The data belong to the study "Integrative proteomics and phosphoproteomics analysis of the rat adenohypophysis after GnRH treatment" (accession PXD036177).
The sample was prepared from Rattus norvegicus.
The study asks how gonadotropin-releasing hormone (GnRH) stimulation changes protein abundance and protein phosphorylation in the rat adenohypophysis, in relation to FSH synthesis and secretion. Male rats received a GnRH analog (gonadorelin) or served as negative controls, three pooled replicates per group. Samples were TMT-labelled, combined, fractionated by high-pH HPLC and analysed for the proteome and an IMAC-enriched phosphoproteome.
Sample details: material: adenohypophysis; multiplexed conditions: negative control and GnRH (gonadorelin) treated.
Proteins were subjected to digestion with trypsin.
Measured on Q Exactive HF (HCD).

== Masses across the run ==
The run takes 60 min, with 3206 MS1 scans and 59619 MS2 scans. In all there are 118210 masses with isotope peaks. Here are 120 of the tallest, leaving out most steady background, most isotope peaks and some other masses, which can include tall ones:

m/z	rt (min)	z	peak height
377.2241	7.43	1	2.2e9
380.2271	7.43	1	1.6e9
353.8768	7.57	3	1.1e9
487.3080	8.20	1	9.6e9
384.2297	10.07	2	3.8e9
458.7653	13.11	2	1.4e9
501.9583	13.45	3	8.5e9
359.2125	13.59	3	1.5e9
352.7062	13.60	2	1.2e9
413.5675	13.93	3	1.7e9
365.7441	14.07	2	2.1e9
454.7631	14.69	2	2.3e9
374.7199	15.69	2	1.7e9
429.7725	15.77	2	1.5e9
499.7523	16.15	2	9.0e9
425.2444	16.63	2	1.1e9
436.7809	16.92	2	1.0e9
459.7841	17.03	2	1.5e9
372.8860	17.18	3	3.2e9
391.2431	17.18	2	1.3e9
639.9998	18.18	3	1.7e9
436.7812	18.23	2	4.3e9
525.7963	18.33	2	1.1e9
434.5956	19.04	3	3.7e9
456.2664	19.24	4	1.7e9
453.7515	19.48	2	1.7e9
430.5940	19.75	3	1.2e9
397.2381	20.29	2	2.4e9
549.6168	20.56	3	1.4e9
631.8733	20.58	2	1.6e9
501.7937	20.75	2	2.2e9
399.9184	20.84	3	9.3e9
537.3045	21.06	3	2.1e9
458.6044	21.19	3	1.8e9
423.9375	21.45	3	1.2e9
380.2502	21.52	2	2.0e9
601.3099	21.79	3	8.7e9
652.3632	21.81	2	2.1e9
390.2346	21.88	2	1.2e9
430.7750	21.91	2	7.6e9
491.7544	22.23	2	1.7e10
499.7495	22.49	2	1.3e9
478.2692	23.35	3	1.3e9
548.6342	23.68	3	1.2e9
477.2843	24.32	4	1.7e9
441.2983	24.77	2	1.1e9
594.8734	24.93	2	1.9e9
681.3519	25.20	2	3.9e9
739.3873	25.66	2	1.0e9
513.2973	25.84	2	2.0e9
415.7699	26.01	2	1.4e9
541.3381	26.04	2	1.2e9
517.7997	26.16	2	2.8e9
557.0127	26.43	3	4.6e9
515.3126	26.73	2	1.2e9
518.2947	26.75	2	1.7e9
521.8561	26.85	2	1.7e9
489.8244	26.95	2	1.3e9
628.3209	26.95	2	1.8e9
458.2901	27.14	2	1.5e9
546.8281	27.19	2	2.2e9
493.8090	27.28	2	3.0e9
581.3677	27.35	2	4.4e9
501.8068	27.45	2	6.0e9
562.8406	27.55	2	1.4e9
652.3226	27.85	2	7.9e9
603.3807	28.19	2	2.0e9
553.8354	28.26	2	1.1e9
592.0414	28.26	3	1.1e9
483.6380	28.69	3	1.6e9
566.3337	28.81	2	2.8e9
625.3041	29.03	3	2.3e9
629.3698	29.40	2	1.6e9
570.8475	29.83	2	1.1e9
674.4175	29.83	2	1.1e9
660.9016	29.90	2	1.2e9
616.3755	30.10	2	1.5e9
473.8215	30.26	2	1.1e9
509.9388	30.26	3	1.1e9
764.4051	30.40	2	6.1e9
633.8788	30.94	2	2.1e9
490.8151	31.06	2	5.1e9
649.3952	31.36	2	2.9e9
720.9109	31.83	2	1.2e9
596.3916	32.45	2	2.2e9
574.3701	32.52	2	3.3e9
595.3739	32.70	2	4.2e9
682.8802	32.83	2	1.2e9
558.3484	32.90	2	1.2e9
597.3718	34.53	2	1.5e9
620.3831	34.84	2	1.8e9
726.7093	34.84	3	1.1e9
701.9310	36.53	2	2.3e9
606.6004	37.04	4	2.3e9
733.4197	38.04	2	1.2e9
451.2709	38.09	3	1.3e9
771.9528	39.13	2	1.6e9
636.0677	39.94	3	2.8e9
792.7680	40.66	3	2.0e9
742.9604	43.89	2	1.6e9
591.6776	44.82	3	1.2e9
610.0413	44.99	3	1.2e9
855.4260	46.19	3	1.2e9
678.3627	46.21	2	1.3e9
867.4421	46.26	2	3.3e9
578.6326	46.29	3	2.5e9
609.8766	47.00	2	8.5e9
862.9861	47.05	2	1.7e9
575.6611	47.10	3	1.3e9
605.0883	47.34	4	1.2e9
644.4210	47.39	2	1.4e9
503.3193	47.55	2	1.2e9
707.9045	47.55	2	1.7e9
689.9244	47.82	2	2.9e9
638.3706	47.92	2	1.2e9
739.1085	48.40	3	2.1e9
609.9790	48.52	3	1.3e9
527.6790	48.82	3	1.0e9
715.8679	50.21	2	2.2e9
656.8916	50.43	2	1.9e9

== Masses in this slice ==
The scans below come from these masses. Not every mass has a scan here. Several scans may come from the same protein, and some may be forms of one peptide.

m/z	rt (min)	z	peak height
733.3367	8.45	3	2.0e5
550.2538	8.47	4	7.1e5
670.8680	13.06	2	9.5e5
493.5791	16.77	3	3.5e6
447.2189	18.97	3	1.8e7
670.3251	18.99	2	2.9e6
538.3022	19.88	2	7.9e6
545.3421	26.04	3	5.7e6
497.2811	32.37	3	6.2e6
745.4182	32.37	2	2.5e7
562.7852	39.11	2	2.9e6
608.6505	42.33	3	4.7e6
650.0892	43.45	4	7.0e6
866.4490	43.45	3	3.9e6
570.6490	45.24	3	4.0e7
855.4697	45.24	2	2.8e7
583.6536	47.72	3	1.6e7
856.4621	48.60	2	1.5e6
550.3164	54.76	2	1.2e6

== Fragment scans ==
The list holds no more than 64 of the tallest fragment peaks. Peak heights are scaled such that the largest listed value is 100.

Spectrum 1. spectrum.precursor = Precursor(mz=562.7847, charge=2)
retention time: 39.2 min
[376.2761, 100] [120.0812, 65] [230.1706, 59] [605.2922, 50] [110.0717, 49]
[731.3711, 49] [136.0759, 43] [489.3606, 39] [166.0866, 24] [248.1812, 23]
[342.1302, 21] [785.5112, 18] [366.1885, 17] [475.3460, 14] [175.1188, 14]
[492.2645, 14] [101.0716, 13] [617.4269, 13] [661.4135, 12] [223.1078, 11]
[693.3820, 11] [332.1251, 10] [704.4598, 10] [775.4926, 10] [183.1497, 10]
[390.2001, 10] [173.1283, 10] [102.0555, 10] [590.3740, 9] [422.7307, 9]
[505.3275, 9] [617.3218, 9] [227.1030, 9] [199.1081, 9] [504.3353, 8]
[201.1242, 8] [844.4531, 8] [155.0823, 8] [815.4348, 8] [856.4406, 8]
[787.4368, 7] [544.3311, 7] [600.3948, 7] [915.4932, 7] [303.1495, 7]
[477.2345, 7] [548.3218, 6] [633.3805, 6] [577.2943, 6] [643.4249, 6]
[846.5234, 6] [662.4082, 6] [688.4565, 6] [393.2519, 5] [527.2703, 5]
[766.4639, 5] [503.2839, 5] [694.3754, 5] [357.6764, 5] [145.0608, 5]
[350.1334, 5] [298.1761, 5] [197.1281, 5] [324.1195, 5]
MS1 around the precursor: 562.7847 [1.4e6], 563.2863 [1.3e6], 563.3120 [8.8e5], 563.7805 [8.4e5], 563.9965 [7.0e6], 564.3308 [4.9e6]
Top hit: (tmt)-C(cam)SQPLSGF (prob. 70%)
Source protein: Phosphatidylinositol-3,5-bisphosphate 3-phosphatase MTMR6 (Mtmr6, A0A0G2JXT6), if the peptide is right
Peak assignments: 101.0716 (immonium Q); 120.0812 (immonium F); 166.0866 (y1); 223.1078 (y2); 230.1706 (whole tag); 390.2001 (b1); 477.2345 (b2); 577.2943 (a3); 605.2922 (b3); 787.4368 (a5); 815.4348 (b5)

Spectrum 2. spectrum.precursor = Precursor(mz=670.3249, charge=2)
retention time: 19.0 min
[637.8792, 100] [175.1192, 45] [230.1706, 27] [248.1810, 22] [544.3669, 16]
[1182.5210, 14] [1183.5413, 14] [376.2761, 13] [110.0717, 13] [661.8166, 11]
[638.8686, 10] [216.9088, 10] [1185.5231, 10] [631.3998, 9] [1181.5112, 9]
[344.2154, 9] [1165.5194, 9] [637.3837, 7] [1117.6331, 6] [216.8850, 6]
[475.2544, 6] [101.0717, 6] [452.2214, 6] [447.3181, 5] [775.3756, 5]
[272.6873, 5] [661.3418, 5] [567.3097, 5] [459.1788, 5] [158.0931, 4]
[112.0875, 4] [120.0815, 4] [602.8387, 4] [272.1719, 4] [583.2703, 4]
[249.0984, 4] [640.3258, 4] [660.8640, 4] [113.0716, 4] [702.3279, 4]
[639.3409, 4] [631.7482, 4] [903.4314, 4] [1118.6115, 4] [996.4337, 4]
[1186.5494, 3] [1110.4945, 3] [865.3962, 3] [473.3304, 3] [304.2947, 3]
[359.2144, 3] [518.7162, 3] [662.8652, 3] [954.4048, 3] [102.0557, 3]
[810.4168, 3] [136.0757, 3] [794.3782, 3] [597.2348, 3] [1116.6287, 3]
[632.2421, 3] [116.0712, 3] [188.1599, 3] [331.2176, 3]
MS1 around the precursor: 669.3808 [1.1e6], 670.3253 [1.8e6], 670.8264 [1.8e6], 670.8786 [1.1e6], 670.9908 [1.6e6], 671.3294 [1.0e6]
Top hit: (tmt)-NMYHQFDR (prob. 99%)
Source protein: Phosphatidylinositol-3,5-bisphosphate 3-phosphatase MTMR6 (Mtmr6, A0A0G2JXT6)
Peak assignments: 101.0717 (immonium Q); 110.0717 (immonium H); 112.0875 (immonium R-NH3); 120.0815 (immonium F); 136.0757 (immonium Y); 158.0931 (y1-NH3); 175.1192 (y1); 230.1706 (whole tag); 344.2154 (b1); 452.2214 (b5++); 475.2544 (b2); 583.2703 (b7++); 661.8166 (p-NH3++); 702.3279 (y5); 775.3756 (b4); 865.3962 (y6); 903.4314 (b5); 996.4337 (y7); 1165.5194 (b7)

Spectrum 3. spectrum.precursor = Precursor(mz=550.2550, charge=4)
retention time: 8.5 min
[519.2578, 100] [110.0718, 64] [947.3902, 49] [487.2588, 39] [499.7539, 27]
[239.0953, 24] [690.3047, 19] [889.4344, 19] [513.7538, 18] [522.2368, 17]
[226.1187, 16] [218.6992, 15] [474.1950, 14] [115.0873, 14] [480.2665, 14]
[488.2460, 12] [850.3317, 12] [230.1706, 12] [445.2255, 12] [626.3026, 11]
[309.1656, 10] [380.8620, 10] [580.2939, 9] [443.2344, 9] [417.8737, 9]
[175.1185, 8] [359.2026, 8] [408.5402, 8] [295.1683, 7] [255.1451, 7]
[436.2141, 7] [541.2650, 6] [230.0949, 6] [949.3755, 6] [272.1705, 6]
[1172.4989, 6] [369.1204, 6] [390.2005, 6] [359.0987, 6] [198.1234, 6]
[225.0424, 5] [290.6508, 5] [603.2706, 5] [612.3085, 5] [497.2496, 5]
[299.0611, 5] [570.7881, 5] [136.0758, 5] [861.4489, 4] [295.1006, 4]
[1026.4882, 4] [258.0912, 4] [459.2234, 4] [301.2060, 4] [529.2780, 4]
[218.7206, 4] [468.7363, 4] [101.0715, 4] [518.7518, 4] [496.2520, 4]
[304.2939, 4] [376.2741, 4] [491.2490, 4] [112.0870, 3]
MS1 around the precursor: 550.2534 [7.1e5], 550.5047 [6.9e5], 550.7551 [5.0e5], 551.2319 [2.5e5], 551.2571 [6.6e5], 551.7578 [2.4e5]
Top hit: (tmt)-SYHGSQHPQPC(cam)SDESPR (prob. 99%)
Source protein: Protein Shroom2 (Shroom2, Q7TP36)
Peak assignments: 101.0715 (immonium Q); 110.0718 (immonium H); 112.0870 (immonium R-NH3); 136.0758 (immonium Y); 175.1185 (y1); 198.1234 (internal PQ-CO); 226.1187 (internal PQ); 230.0949 (internal PC(cam)-CO); 230.1706 (whole tag); 255.1451 (y2-NH3); 258.0912 (internal PC(cam)); 272.1705 (y2); 309.1656 (b3++); 359.2026 (y3); 417.8737 (b9+++); 436.2141 (b6-H2O++); 445.2255 (b6++); 474.1950 (y8++); 480.2665 (b2); 488.2460 (y4); 513.7538 (b7++); 603.2706 (y5); 626.3026 (b9++); 690.3047 (y6); 850.3317 (y7); 889.4344 (b6); 947.3902 (y8); 1026.4882 (b7); 1172.4989 (y10)

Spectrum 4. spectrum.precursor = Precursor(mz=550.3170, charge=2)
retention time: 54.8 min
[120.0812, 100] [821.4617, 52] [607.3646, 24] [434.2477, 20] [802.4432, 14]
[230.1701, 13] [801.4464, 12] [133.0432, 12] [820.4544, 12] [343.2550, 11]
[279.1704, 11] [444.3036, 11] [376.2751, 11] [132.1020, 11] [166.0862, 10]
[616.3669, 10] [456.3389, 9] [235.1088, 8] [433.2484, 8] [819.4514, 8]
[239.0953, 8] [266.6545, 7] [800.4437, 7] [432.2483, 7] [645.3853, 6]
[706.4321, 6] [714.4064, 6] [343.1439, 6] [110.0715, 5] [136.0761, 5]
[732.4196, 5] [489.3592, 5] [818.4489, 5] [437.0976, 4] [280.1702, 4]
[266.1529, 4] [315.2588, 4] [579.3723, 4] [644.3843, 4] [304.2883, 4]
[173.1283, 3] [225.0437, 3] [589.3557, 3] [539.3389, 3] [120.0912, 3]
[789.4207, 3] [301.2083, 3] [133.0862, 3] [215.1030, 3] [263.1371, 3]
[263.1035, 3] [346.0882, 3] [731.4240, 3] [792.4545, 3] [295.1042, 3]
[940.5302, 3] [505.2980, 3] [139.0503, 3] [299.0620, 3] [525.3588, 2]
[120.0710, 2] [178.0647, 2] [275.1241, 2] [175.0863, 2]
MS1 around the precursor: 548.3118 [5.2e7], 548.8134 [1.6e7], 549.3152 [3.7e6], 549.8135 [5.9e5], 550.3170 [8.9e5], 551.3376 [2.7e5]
Top hit: (tmt)-ITYVDFL (prob. 98%)
Source protein: Glutathione S-transferase Mu 2 (Gstm2, P08010)
Peak assignments: 120.0812 (immonium F); 132.1020 (y1); 136.0761 (immonium Y); 215.1030 (internal VD); 230.1701 (whole tag); 235.1088 (internal DF-CO); 263.1035 (internal DF); 263.1371 (internal YV); 279.1704 (y2); 315.2588 (a1); 343.2550 (b1); 444.3036 (b2); 579.3723 (a3); 589.3557 (b3-H2O); 607.3646 (b3); 706.4321 (b4); 821.4617 (b5)

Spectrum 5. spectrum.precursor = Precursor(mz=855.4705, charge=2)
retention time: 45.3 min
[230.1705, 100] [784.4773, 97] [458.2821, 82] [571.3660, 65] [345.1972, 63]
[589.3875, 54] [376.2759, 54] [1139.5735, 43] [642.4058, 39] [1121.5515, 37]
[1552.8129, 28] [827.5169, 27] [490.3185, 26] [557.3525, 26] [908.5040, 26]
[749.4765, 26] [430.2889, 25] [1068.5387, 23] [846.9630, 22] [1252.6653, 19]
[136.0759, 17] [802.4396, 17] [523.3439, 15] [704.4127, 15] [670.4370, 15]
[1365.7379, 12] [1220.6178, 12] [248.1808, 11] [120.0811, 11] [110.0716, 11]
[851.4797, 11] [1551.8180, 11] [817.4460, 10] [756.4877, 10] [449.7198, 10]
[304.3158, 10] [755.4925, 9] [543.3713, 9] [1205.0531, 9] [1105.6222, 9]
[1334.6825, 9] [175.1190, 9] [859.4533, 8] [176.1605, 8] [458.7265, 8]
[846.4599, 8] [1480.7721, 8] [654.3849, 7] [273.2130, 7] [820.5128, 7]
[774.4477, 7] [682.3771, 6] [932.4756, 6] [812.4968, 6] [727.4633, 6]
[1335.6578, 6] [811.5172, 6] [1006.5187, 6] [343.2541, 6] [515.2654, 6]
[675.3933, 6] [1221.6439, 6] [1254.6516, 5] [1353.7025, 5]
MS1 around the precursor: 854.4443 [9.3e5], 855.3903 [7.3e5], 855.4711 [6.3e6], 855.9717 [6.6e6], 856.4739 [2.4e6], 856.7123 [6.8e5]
Top hit: (tmt)-DIIAC(cam)GFDVNK(tmt) (prob. 99%)
Source protein: Tryptophan--tRNA ligase, cytoplasmic (Wars1, Q6P7B0)
Peak assignments: 120.0811 (immonium F); 230.1705 (whole tag); 345.1972 (b1); 376.2759 (y1); 430.2889 (a2); 458.2821 (b2); 490.3185 (y2); 543.3713 (a3); 571.3660 (b3); 589.3875 (y3); 642.4058 (b4); 704.4127 (y4); 802.4396 (b5); 846.4599 (p-H2O++); 846.9630 (p-NH3++); 851.4797 (y5); 859.4533 (b6); 908.5040 (y6); 1006.5187 (b7); 1068.5387 (y7); 1121.5515 (b8); 1139.5735 (y8); 1220.6178 (b9); 1252.6653 (y9); 1365.7379 (y10)

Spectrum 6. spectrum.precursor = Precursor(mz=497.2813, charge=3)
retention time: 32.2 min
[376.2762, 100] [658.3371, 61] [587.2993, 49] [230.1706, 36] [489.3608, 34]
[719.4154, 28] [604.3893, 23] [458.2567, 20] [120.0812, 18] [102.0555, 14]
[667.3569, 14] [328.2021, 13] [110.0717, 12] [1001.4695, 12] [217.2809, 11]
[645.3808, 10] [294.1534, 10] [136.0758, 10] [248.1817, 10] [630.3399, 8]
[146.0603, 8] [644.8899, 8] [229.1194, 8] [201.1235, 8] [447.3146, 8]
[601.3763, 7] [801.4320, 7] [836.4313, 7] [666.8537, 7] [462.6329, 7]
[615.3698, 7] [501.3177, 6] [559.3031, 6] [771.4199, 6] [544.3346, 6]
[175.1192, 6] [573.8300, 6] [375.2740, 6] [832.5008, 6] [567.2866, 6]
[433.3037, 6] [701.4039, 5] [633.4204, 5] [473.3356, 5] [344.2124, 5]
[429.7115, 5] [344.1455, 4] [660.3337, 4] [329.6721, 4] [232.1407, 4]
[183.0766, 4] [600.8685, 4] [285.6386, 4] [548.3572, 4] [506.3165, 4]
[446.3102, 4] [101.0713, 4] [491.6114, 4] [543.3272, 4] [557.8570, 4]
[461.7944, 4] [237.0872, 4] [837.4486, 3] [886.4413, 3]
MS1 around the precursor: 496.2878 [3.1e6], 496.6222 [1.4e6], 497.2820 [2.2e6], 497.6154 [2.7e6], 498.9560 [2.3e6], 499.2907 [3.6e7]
Top hit: (tmt)-NNEALDDLK(tmt) (prob. 99%)
Source protein: Endoplasmic reticulum junction formation protein lunapark (Lnpk, A6HMC2)
Peak assignments: 102.0555 (immonium E); 201.1235 (internal LD-CO); 229.1194 (internal LD); 230.1706 (whole tag); 344.1455 (internal LDD); 344.2124 (b1); 376.2762 (y1); 458.2567 (b2); 489.3608 (y2); 559.3031 (a3); 587.2993 (b3); 604.3893 (y3); 630.3399 (a4); 658.3371 (b4); 701.4039 (y4-H2O); 719.4154 (y4); 771.4199 (b5); 832.5008 (y5); 886.4413 (b6); 1001.4695 (b7)

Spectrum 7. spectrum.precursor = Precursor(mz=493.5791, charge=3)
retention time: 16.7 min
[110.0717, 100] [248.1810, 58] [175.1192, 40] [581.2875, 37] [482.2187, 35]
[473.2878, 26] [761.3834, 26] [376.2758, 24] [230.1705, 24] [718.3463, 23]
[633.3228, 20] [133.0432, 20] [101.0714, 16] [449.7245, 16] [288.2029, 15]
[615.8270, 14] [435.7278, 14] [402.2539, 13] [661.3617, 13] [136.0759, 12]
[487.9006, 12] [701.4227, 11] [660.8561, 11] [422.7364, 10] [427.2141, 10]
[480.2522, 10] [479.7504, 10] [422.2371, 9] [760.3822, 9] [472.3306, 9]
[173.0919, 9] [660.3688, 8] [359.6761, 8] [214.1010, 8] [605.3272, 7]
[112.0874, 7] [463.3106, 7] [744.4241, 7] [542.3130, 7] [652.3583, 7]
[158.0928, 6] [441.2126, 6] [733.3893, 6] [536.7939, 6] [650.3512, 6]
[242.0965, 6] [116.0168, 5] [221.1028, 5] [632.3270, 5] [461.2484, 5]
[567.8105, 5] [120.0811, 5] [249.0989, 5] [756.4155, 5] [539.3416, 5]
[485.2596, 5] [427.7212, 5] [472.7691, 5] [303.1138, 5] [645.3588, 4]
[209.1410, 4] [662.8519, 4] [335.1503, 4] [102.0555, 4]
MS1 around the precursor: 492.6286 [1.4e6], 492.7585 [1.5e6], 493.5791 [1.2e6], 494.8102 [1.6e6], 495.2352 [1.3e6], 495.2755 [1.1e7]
Top hit: (tmt)-TAAC(cam)QHVFC(cam)R (prob. 99%)
Source protein: E3 ubiquitin-protein ligase RNF138 (Rnf138, Q99PD2)
Peak assignments: 101.0714 (immonium Q); 110.0717 (immonium H); 112.0874 (immonium R-NH3); 120.0811 (immonium F); 133.0432 (immonium C(cam)); 158.0928 (y1-NH3); 175.1192 (y1); 230.1705 (whole tag); 303.1138 (internal AAC(cam)); 335.1503 (y2); 359.6761 (y5++); 402.2539 (b2); 441.2126 (b6-NH3++); 449.7245 (b6++); 473.2878 (b3); 482.2187 (y3); 487.9006 (p-NH3+++); 581.2875 (y4); 605.3272 (a4); 633.3228 (b4); 718.3463 (y5); 733.3893 (a5); 761.3834 (b5)

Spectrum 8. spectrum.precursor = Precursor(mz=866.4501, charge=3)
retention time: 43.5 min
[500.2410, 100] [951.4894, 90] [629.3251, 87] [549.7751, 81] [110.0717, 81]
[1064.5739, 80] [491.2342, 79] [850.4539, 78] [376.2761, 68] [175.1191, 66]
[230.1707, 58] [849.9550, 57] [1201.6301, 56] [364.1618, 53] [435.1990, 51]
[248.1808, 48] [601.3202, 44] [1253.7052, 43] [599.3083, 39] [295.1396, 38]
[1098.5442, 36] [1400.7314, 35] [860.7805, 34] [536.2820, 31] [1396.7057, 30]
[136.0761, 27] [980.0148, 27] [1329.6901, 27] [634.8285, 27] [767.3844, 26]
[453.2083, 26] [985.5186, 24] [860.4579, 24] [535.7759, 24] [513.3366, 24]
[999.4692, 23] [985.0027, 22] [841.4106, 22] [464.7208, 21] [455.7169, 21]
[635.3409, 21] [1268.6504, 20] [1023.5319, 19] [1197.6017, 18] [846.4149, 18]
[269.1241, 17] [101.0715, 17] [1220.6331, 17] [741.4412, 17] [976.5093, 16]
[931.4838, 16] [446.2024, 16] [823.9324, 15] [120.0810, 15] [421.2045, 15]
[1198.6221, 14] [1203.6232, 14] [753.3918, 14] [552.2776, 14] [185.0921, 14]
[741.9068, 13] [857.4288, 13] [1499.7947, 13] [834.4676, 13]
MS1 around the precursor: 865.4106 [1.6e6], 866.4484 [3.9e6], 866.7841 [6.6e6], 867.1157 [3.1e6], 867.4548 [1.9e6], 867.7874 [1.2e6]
Top hit: (tmt)-FHDPDSAVVAQHLTNTVFVDR (prob. 99%)
Source protein: Serine and arginine rich splicing factor 11 (Srsf11, A0ABK0LAC0)
Peak assignments: 101.0715 (immonium Q); 110.0717 (immonium H); 120.0810 (immonium F); 175.1191 (y1); 230.1707 (whole tag); 421.2045 (b5++); 455.7169 (b6-H2O++); 464.7208 (b6++); 491.2342 (b7-H2O++); 500.2410 (b7++); 536.2820 (y4); 549.7751 (b8++); 599.3083 (b9++); 601.3202 (y10++); 629.3251 (b3); 634.8285 (b10++); 767.3844 (b12++); 823.9324 (b13++); 841.4106 (b5); 860.7805 (p-NH3+++); 931.4838 (b15++); 951.4894 (y8); 976.5093 (y18-NH3++); 985.0027 (y18++); 999.4692 (b7); 1064.5739 (y9); 1098.5442 (b8); 1197.6017 (b9); 1201.6301 (y10); 1268.6504 (b10); 1329.6901 (y11); 1396.7057 (b11); 1400.7314 (y12); 1499.7947 (y13)

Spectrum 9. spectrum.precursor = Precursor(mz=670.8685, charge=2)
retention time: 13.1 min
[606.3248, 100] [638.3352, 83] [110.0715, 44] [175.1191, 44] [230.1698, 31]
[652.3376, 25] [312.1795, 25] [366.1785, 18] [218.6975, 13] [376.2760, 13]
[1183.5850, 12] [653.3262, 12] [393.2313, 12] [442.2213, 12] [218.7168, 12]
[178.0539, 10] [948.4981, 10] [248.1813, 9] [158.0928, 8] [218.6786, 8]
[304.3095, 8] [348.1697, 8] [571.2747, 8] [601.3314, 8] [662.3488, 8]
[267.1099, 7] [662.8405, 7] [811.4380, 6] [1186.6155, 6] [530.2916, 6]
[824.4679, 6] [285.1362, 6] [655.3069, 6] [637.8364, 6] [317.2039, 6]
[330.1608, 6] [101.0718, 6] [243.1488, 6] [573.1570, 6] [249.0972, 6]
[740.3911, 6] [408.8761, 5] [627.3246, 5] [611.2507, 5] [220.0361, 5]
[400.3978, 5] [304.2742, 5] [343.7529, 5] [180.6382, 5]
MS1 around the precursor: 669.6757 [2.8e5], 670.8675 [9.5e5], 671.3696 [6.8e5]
Top hit: (tmt)-YHAVISEHR (prob. 98%)
Source protein: Coiled-coil domain-containing protein 127 (Ccdc127, Q6PEB9)
Peak assignments: 110.0715 (immonium H); 158.0928 (y1-NH3); 175.1191 (y1); 230.1698 (whole tag); 312.1795 (y2); 393.2313 (b1); 530.2916 (b2); 601.3314 (b3); 662.3488 (p-NH3++); 740.3911 (y6); 811.4380 (y7); 948.4981 (y8)

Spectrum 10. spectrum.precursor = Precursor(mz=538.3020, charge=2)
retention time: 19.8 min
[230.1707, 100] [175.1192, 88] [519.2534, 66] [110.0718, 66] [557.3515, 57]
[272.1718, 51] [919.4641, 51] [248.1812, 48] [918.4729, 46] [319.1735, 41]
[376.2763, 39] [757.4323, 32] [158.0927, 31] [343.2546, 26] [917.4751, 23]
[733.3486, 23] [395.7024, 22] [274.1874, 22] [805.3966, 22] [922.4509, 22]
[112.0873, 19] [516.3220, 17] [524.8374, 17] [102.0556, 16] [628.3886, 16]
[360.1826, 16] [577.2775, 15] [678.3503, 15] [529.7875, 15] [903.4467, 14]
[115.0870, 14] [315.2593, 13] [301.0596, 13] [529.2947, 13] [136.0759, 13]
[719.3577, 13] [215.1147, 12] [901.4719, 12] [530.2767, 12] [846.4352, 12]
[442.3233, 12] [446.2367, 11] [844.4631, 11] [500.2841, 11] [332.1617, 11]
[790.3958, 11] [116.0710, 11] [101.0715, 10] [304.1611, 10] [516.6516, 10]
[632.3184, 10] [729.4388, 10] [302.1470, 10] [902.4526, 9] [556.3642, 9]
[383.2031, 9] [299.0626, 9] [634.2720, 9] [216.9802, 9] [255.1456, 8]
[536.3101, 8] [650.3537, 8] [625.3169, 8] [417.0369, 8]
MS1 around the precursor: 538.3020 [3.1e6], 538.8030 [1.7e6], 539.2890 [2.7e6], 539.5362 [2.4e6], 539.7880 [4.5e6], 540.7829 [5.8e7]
Top hit: (tmt)-LVDAESGR (prob. 99%)
Source protein: Protein Shroom2 (Shroom2, Q7TP36)
Peak assignments: 102.0556 (immonium E); 112.0873 (immonium R-NH3); 158.0927 (y1-NH3); 175.1192 (y1); 215.1147 (y2-NH3); 230.1707 (whole tag); 302.1470 (y3-NH3); 315.2593 (a1); 319.1735 (y3); 343.2546 (b1); 442.3233 (b2); 519.2534 (y5); 529.2947 (p-H2O++); 529.7875 (p-NH3++); 557.3515 (b3); 628.3886 (b4); 729.4388 (a5); 733.3486 (y7); 757.4323 (b5); 844.4631 (b6)

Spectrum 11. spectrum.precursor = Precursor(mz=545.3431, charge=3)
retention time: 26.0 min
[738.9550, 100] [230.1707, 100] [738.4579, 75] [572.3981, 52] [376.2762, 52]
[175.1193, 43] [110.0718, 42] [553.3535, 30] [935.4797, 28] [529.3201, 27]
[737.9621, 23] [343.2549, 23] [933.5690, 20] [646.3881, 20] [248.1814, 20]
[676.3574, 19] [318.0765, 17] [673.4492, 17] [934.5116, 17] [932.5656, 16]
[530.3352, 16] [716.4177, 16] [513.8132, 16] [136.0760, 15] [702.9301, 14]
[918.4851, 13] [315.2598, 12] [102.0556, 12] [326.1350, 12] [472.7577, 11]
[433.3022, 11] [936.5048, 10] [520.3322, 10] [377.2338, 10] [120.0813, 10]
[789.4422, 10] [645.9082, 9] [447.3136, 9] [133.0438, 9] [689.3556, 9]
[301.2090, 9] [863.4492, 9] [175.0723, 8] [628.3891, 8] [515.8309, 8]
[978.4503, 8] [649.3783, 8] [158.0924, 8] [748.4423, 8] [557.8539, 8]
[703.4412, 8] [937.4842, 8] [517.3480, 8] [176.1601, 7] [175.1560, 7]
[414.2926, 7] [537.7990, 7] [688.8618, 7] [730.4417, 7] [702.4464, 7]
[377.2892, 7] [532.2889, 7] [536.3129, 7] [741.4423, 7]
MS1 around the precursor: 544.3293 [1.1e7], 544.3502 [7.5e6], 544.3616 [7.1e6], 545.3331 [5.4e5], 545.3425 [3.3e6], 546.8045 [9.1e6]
Top hit: (tmt)-IADK(tmt)VESGK(tmt) (prob. 99%)
Source protein: Phosphatidylinositol-3,5-bisphosphate 3-phosphatase MTMR2 (Mtmr2, A6JN73)
Peak assignments: 102.0556 (immonium E); 230.1707 (whole tag); 315.2598 (a1); 343.2549 (b1); 376.2762 (y1); 414.2926 (b2); 433.3022 (y2); 520.3322 (y3); 529.3201 (b3); 553.3535 (y6++); 557.8539 (b6++); 646.3881 (y8++); 649.3783 (y4); 730.4417 (y5-H2O); 748.4423 (y5)

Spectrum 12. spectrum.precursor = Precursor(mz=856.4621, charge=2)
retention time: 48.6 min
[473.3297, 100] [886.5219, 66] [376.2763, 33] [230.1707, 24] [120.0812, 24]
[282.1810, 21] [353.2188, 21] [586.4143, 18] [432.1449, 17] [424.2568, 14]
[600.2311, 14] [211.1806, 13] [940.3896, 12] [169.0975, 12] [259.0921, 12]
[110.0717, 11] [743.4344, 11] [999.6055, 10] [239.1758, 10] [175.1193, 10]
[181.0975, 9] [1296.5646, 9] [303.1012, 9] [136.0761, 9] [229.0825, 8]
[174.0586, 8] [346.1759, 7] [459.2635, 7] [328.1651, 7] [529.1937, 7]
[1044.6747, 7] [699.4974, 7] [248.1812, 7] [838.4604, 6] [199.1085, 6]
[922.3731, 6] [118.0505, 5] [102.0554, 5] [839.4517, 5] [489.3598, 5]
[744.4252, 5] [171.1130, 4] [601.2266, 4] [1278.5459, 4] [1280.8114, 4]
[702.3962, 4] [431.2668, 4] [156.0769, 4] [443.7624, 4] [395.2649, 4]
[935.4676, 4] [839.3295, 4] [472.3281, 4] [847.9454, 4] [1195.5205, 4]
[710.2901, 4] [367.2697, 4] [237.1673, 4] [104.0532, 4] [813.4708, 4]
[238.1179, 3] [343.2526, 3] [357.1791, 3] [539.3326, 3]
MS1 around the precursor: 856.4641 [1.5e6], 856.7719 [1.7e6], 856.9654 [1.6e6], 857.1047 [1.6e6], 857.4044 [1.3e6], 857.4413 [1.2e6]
Top hit: (ac)-MEEPALLPGENIK(tmt) (prob. 99%)
Source protein: Phosphatidylinositol-3,5-bisphosphate 3-phosphatase MTMR2 (Mtmr2, A6JN73)
Peak assignments: 102.0554 (immonium E); 104.0532 (immonium M); 174.0586 (b1); 230.1707 (whole tag); 282.1810 (internal PAL); 303.1012 (b2); 357.1791 (internal ENI); 376.2763 (y1); 395.2649 (internal PALL); 432.1449 (b3); 443.7624 (y6++); 489.3598 (y2); 529.1937 (b4); 600.2311 (b5); 847.9454 (p-NH3++); 886.5219 (y6); 999.6055 (y7)

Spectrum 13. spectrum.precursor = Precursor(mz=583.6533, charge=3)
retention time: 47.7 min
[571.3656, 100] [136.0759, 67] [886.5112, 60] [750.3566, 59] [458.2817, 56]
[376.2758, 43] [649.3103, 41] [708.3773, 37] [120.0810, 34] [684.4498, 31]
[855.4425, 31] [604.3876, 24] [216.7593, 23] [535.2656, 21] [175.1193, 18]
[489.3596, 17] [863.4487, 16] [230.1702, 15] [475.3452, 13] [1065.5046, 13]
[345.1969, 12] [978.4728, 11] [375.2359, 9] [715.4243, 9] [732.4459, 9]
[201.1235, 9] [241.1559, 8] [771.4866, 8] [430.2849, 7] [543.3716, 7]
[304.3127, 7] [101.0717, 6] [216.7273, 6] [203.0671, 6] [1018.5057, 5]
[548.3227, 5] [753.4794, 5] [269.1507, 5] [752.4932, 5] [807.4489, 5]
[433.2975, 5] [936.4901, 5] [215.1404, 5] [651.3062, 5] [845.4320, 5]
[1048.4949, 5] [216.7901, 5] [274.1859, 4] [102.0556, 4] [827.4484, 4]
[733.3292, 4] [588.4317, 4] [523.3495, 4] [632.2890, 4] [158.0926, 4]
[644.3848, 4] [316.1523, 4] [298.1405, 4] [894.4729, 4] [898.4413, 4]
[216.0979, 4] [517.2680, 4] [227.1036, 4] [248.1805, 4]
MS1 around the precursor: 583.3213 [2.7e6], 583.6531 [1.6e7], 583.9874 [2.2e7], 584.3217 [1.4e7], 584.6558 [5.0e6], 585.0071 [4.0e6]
Top hit: (tmt)-DILLSDLTNC(cam)TVR (prob. 99%)
Source protein: Tubulin-specific chaperone C (Tbcc, M0R7S2)
Peak assignments: 158.0926 (y1-NH3); 175.1193 (y1); 201.1235 (internal LS); 203.0671 (internal SD); 215.1404 (internal LT); 216.0979 (internal TN); 230.1702 (whole tag); 274.1859 (y2); 316.1523 (y5-H2O++); 345.1969 (b1); 375.2359 (y3); 430.2849 (a2); 458.2817 (b2); 535.2656 (y4); 543.3716 (a3); 571.3656 (b3); 632.2890 (y5-NH3); 649.3103 (y5); 684.4498 (b4); 733.3292 (y6-NH3); 750.3566 (y6); 753.4794 (b5-H2O); 771.4866 (b5); 845.4320 (y7-H2O); 863.4487 (y7); 886.5112 (b6); 978.4728 (y8); 1065.5046 (y9)

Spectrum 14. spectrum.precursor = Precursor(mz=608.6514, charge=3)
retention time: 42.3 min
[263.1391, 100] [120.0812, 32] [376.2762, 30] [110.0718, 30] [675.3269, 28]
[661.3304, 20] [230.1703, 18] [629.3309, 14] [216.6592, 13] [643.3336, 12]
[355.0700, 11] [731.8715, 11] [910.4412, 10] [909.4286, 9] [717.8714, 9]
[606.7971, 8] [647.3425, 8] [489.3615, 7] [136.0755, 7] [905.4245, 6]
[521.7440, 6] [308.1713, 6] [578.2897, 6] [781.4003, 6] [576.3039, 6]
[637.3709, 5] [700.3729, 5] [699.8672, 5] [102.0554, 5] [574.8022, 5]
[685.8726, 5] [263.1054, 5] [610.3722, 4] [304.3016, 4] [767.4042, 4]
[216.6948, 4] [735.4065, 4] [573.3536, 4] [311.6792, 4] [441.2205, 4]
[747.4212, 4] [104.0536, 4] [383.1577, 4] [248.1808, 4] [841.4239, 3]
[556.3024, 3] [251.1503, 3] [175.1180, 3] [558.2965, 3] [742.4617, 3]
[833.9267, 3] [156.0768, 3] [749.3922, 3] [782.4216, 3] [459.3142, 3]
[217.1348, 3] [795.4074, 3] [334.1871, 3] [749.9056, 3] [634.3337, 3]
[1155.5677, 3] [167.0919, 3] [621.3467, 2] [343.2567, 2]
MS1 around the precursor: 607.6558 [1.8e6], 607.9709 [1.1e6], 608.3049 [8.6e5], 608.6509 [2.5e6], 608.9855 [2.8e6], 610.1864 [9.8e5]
Top hit: (tmt)-GPSSEAM(ox)HLGHLVPF (prob. 75%) / (tmt)-GP(ox)SSEAMHLGHLVPF (prob. 25%)
Source protein: Tryptophan--tRNA ligase, cytoplasmic (Wars1, Q6P7B0)
Peak assignments (best match): 102.0554 (immonium E); 104.0536 (immonium M); 110.0718 (immonium H); 120.0812 (immonium F); 230.1703 (whole tag); 251.1503 (internal HL); 263.1391 (y2); 308.1713 (internal HLG); 521.7440 (b8++); 578.2897 (b9++); 606.7971 (b10++); 675.3269 (b11++); 731.8715 (b12++); 781.4003 (b13++); 841.4239 (b7-CH4SO); 905.4245 (b7); 1155.5677 (b9)

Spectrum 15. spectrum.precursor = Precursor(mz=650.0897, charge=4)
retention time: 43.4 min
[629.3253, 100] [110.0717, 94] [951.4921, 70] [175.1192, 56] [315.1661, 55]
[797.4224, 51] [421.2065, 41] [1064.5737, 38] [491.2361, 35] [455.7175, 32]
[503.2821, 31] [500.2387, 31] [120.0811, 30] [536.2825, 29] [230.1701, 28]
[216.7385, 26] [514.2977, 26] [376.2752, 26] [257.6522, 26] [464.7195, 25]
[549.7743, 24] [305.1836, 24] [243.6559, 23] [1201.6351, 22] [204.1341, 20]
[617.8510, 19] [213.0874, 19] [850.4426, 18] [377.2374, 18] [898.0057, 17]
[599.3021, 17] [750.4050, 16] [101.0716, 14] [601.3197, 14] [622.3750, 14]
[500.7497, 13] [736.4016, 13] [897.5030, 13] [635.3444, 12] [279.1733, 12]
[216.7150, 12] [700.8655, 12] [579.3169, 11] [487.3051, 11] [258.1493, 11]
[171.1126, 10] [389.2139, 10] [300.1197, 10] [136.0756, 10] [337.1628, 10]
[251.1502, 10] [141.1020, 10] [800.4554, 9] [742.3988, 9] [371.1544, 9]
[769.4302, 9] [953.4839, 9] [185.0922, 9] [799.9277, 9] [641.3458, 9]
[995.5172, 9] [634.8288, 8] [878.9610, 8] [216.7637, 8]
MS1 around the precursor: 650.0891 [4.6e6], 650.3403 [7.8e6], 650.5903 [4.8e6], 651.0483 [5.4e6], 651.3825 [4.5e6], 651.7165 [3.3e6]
The same neutral mass as scan 8, in a different charge state and at about the same time. Shared peaks include scan 8's b9++, b10++, y1, y4, y8, y9, y10 and y10++.
Top hit: (tmt)-FHDPDSAVVAQHLTNTVFVDR (prob. 99%)
Source protein: Serine and arginine rich splicing factor 11 (Srsf11, A0ABK0LAC0)
Peak assignments: 101.0716 (immonium Q); 110.0717 (immonium H); 120.0811 (immonium F); 171.1126 (internal AV); 175.1192 (y1); 185.0922 (internal DP-CO); 213.0874 (internal DP); 230.1701 (whole tag); 251.1502 (internal HL); 257.6522 (b2++); 300.1197 (internal PDS); 315.1661 (b3++); 337.1628 (internal AQH); 371.1544 (internal PDSA); 377.2374 (b1); 389.2139 (y3); 421.2065 (b5++); 455.7175 (b6-H2O++); 464.7195 (b6++); 491.2361 (b7-H2O++); 500.2387 (b7++); 514.2977 (b2); 536.2825 (y4); 549.7743 (b8++); 599.3021 (b9++); 601.3197 (y10++); 629.3253 (b3); 634.8288 (b10++); 635.3444 (y5); 700.8655 (y12++); 736.4016 (y6); 750.4050 (y13++); 799.9277 (y14++); 850.4426 (y7); 878.9610 (y16++); 951.4921 (y8); 1064.5737 (y9); 1201.6351 (y10)

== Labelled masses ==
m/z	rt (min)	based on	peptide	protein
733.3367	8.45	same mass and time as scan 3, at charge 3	(tmt)-SYHGSQHPQPC(cam)SDESPR	Shroom2
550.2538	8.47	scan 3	(tmt)-SYHGSQHPQPC(cam)SDESPR	Shroom2
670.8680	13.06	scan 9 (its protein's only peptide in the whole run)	(tmt)-YHAVISEHR	Ccdc127 (rests on one peptide)
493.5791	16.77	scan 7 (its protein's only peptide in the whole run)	(tmt)-TAAC(cam)QHVFC(cam)R	Rnf138 (rests on one peptide)
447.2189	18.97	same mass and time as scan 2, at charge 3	(tmt)-NMYHQFDR	Mtmr6
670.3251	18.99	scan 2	(tmt)-NMYHQFDR	Mtmr6
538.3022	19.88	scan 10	(tmt)-LVDAESGR	Shroom2
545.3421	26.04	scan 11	(tmt)-IADK(tmt)VESGK(tmt)	Mtmr2
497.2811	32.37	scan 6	(tmt)-NNEALDDLK(tmt)	Lnpk
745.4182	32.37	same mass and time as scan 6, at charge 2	(tmt)-NNEALDDLK(tmt)	Lnpk
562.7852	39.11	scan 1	(tmt)-C(cam)SQPLSGF (uncertain)	Mtmr6, if the peptide is right
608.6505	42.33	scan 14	(tmt)-GPSSEAM(ox)HLGHLVPF (site uncertain)	Wars1
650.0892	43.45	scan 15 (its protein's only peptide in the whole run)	(tmt)-FHDPDSAVVAQHLTNTVFVDR	Srsf11 (rests on one peptide)
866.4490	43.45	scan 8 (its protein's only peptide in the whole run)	(tmt)-FHDPDSAVVAQHLTNTVFVDR	Srsf11 (rests on one peptide)
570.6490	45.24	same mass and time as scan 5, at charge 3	(tmt)-DIIAC(cam)GFDVNK(tmt)	Wars1
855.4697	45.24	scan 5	(tmt)-DIIAC(cam)GFDVNK(tmt)	Wars1
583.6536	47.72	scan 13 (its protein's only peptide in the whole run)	(tmt)-DILLSDLTNC(cam)TVR	Tbcc (rests on one peptide)
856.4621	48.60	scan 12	(ac)-MEEPALLPGENIK(tmt)	Mtmr2
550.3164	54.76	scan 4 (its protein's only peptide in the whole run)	(tmt)-ITYVDFL	Gstm2 (rests on one peptide)

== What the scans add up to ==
- Scans 3 and 10: 2 peptides of Protein Shroom2 (Shroom2, Q7TP36). These scans cover residues 300-316 and 463-470 of its 1423 residues.
- Scans 5 and 14: 2 peptides of Tryptophan--tRNA ligase, cytoplasmic (Wars1, Q6P7B0). These scans cover residues 167-181 and 225-235 of its 481 residues.
- Scans 11 and 12: 2 peptides of Phosphatidylinositol-3,5-bisphosphate 3-phosphatase MTMR2 (Mtmr2, A6JN73). These scans cover residues 73-85 and 402-410 of its 643 residues.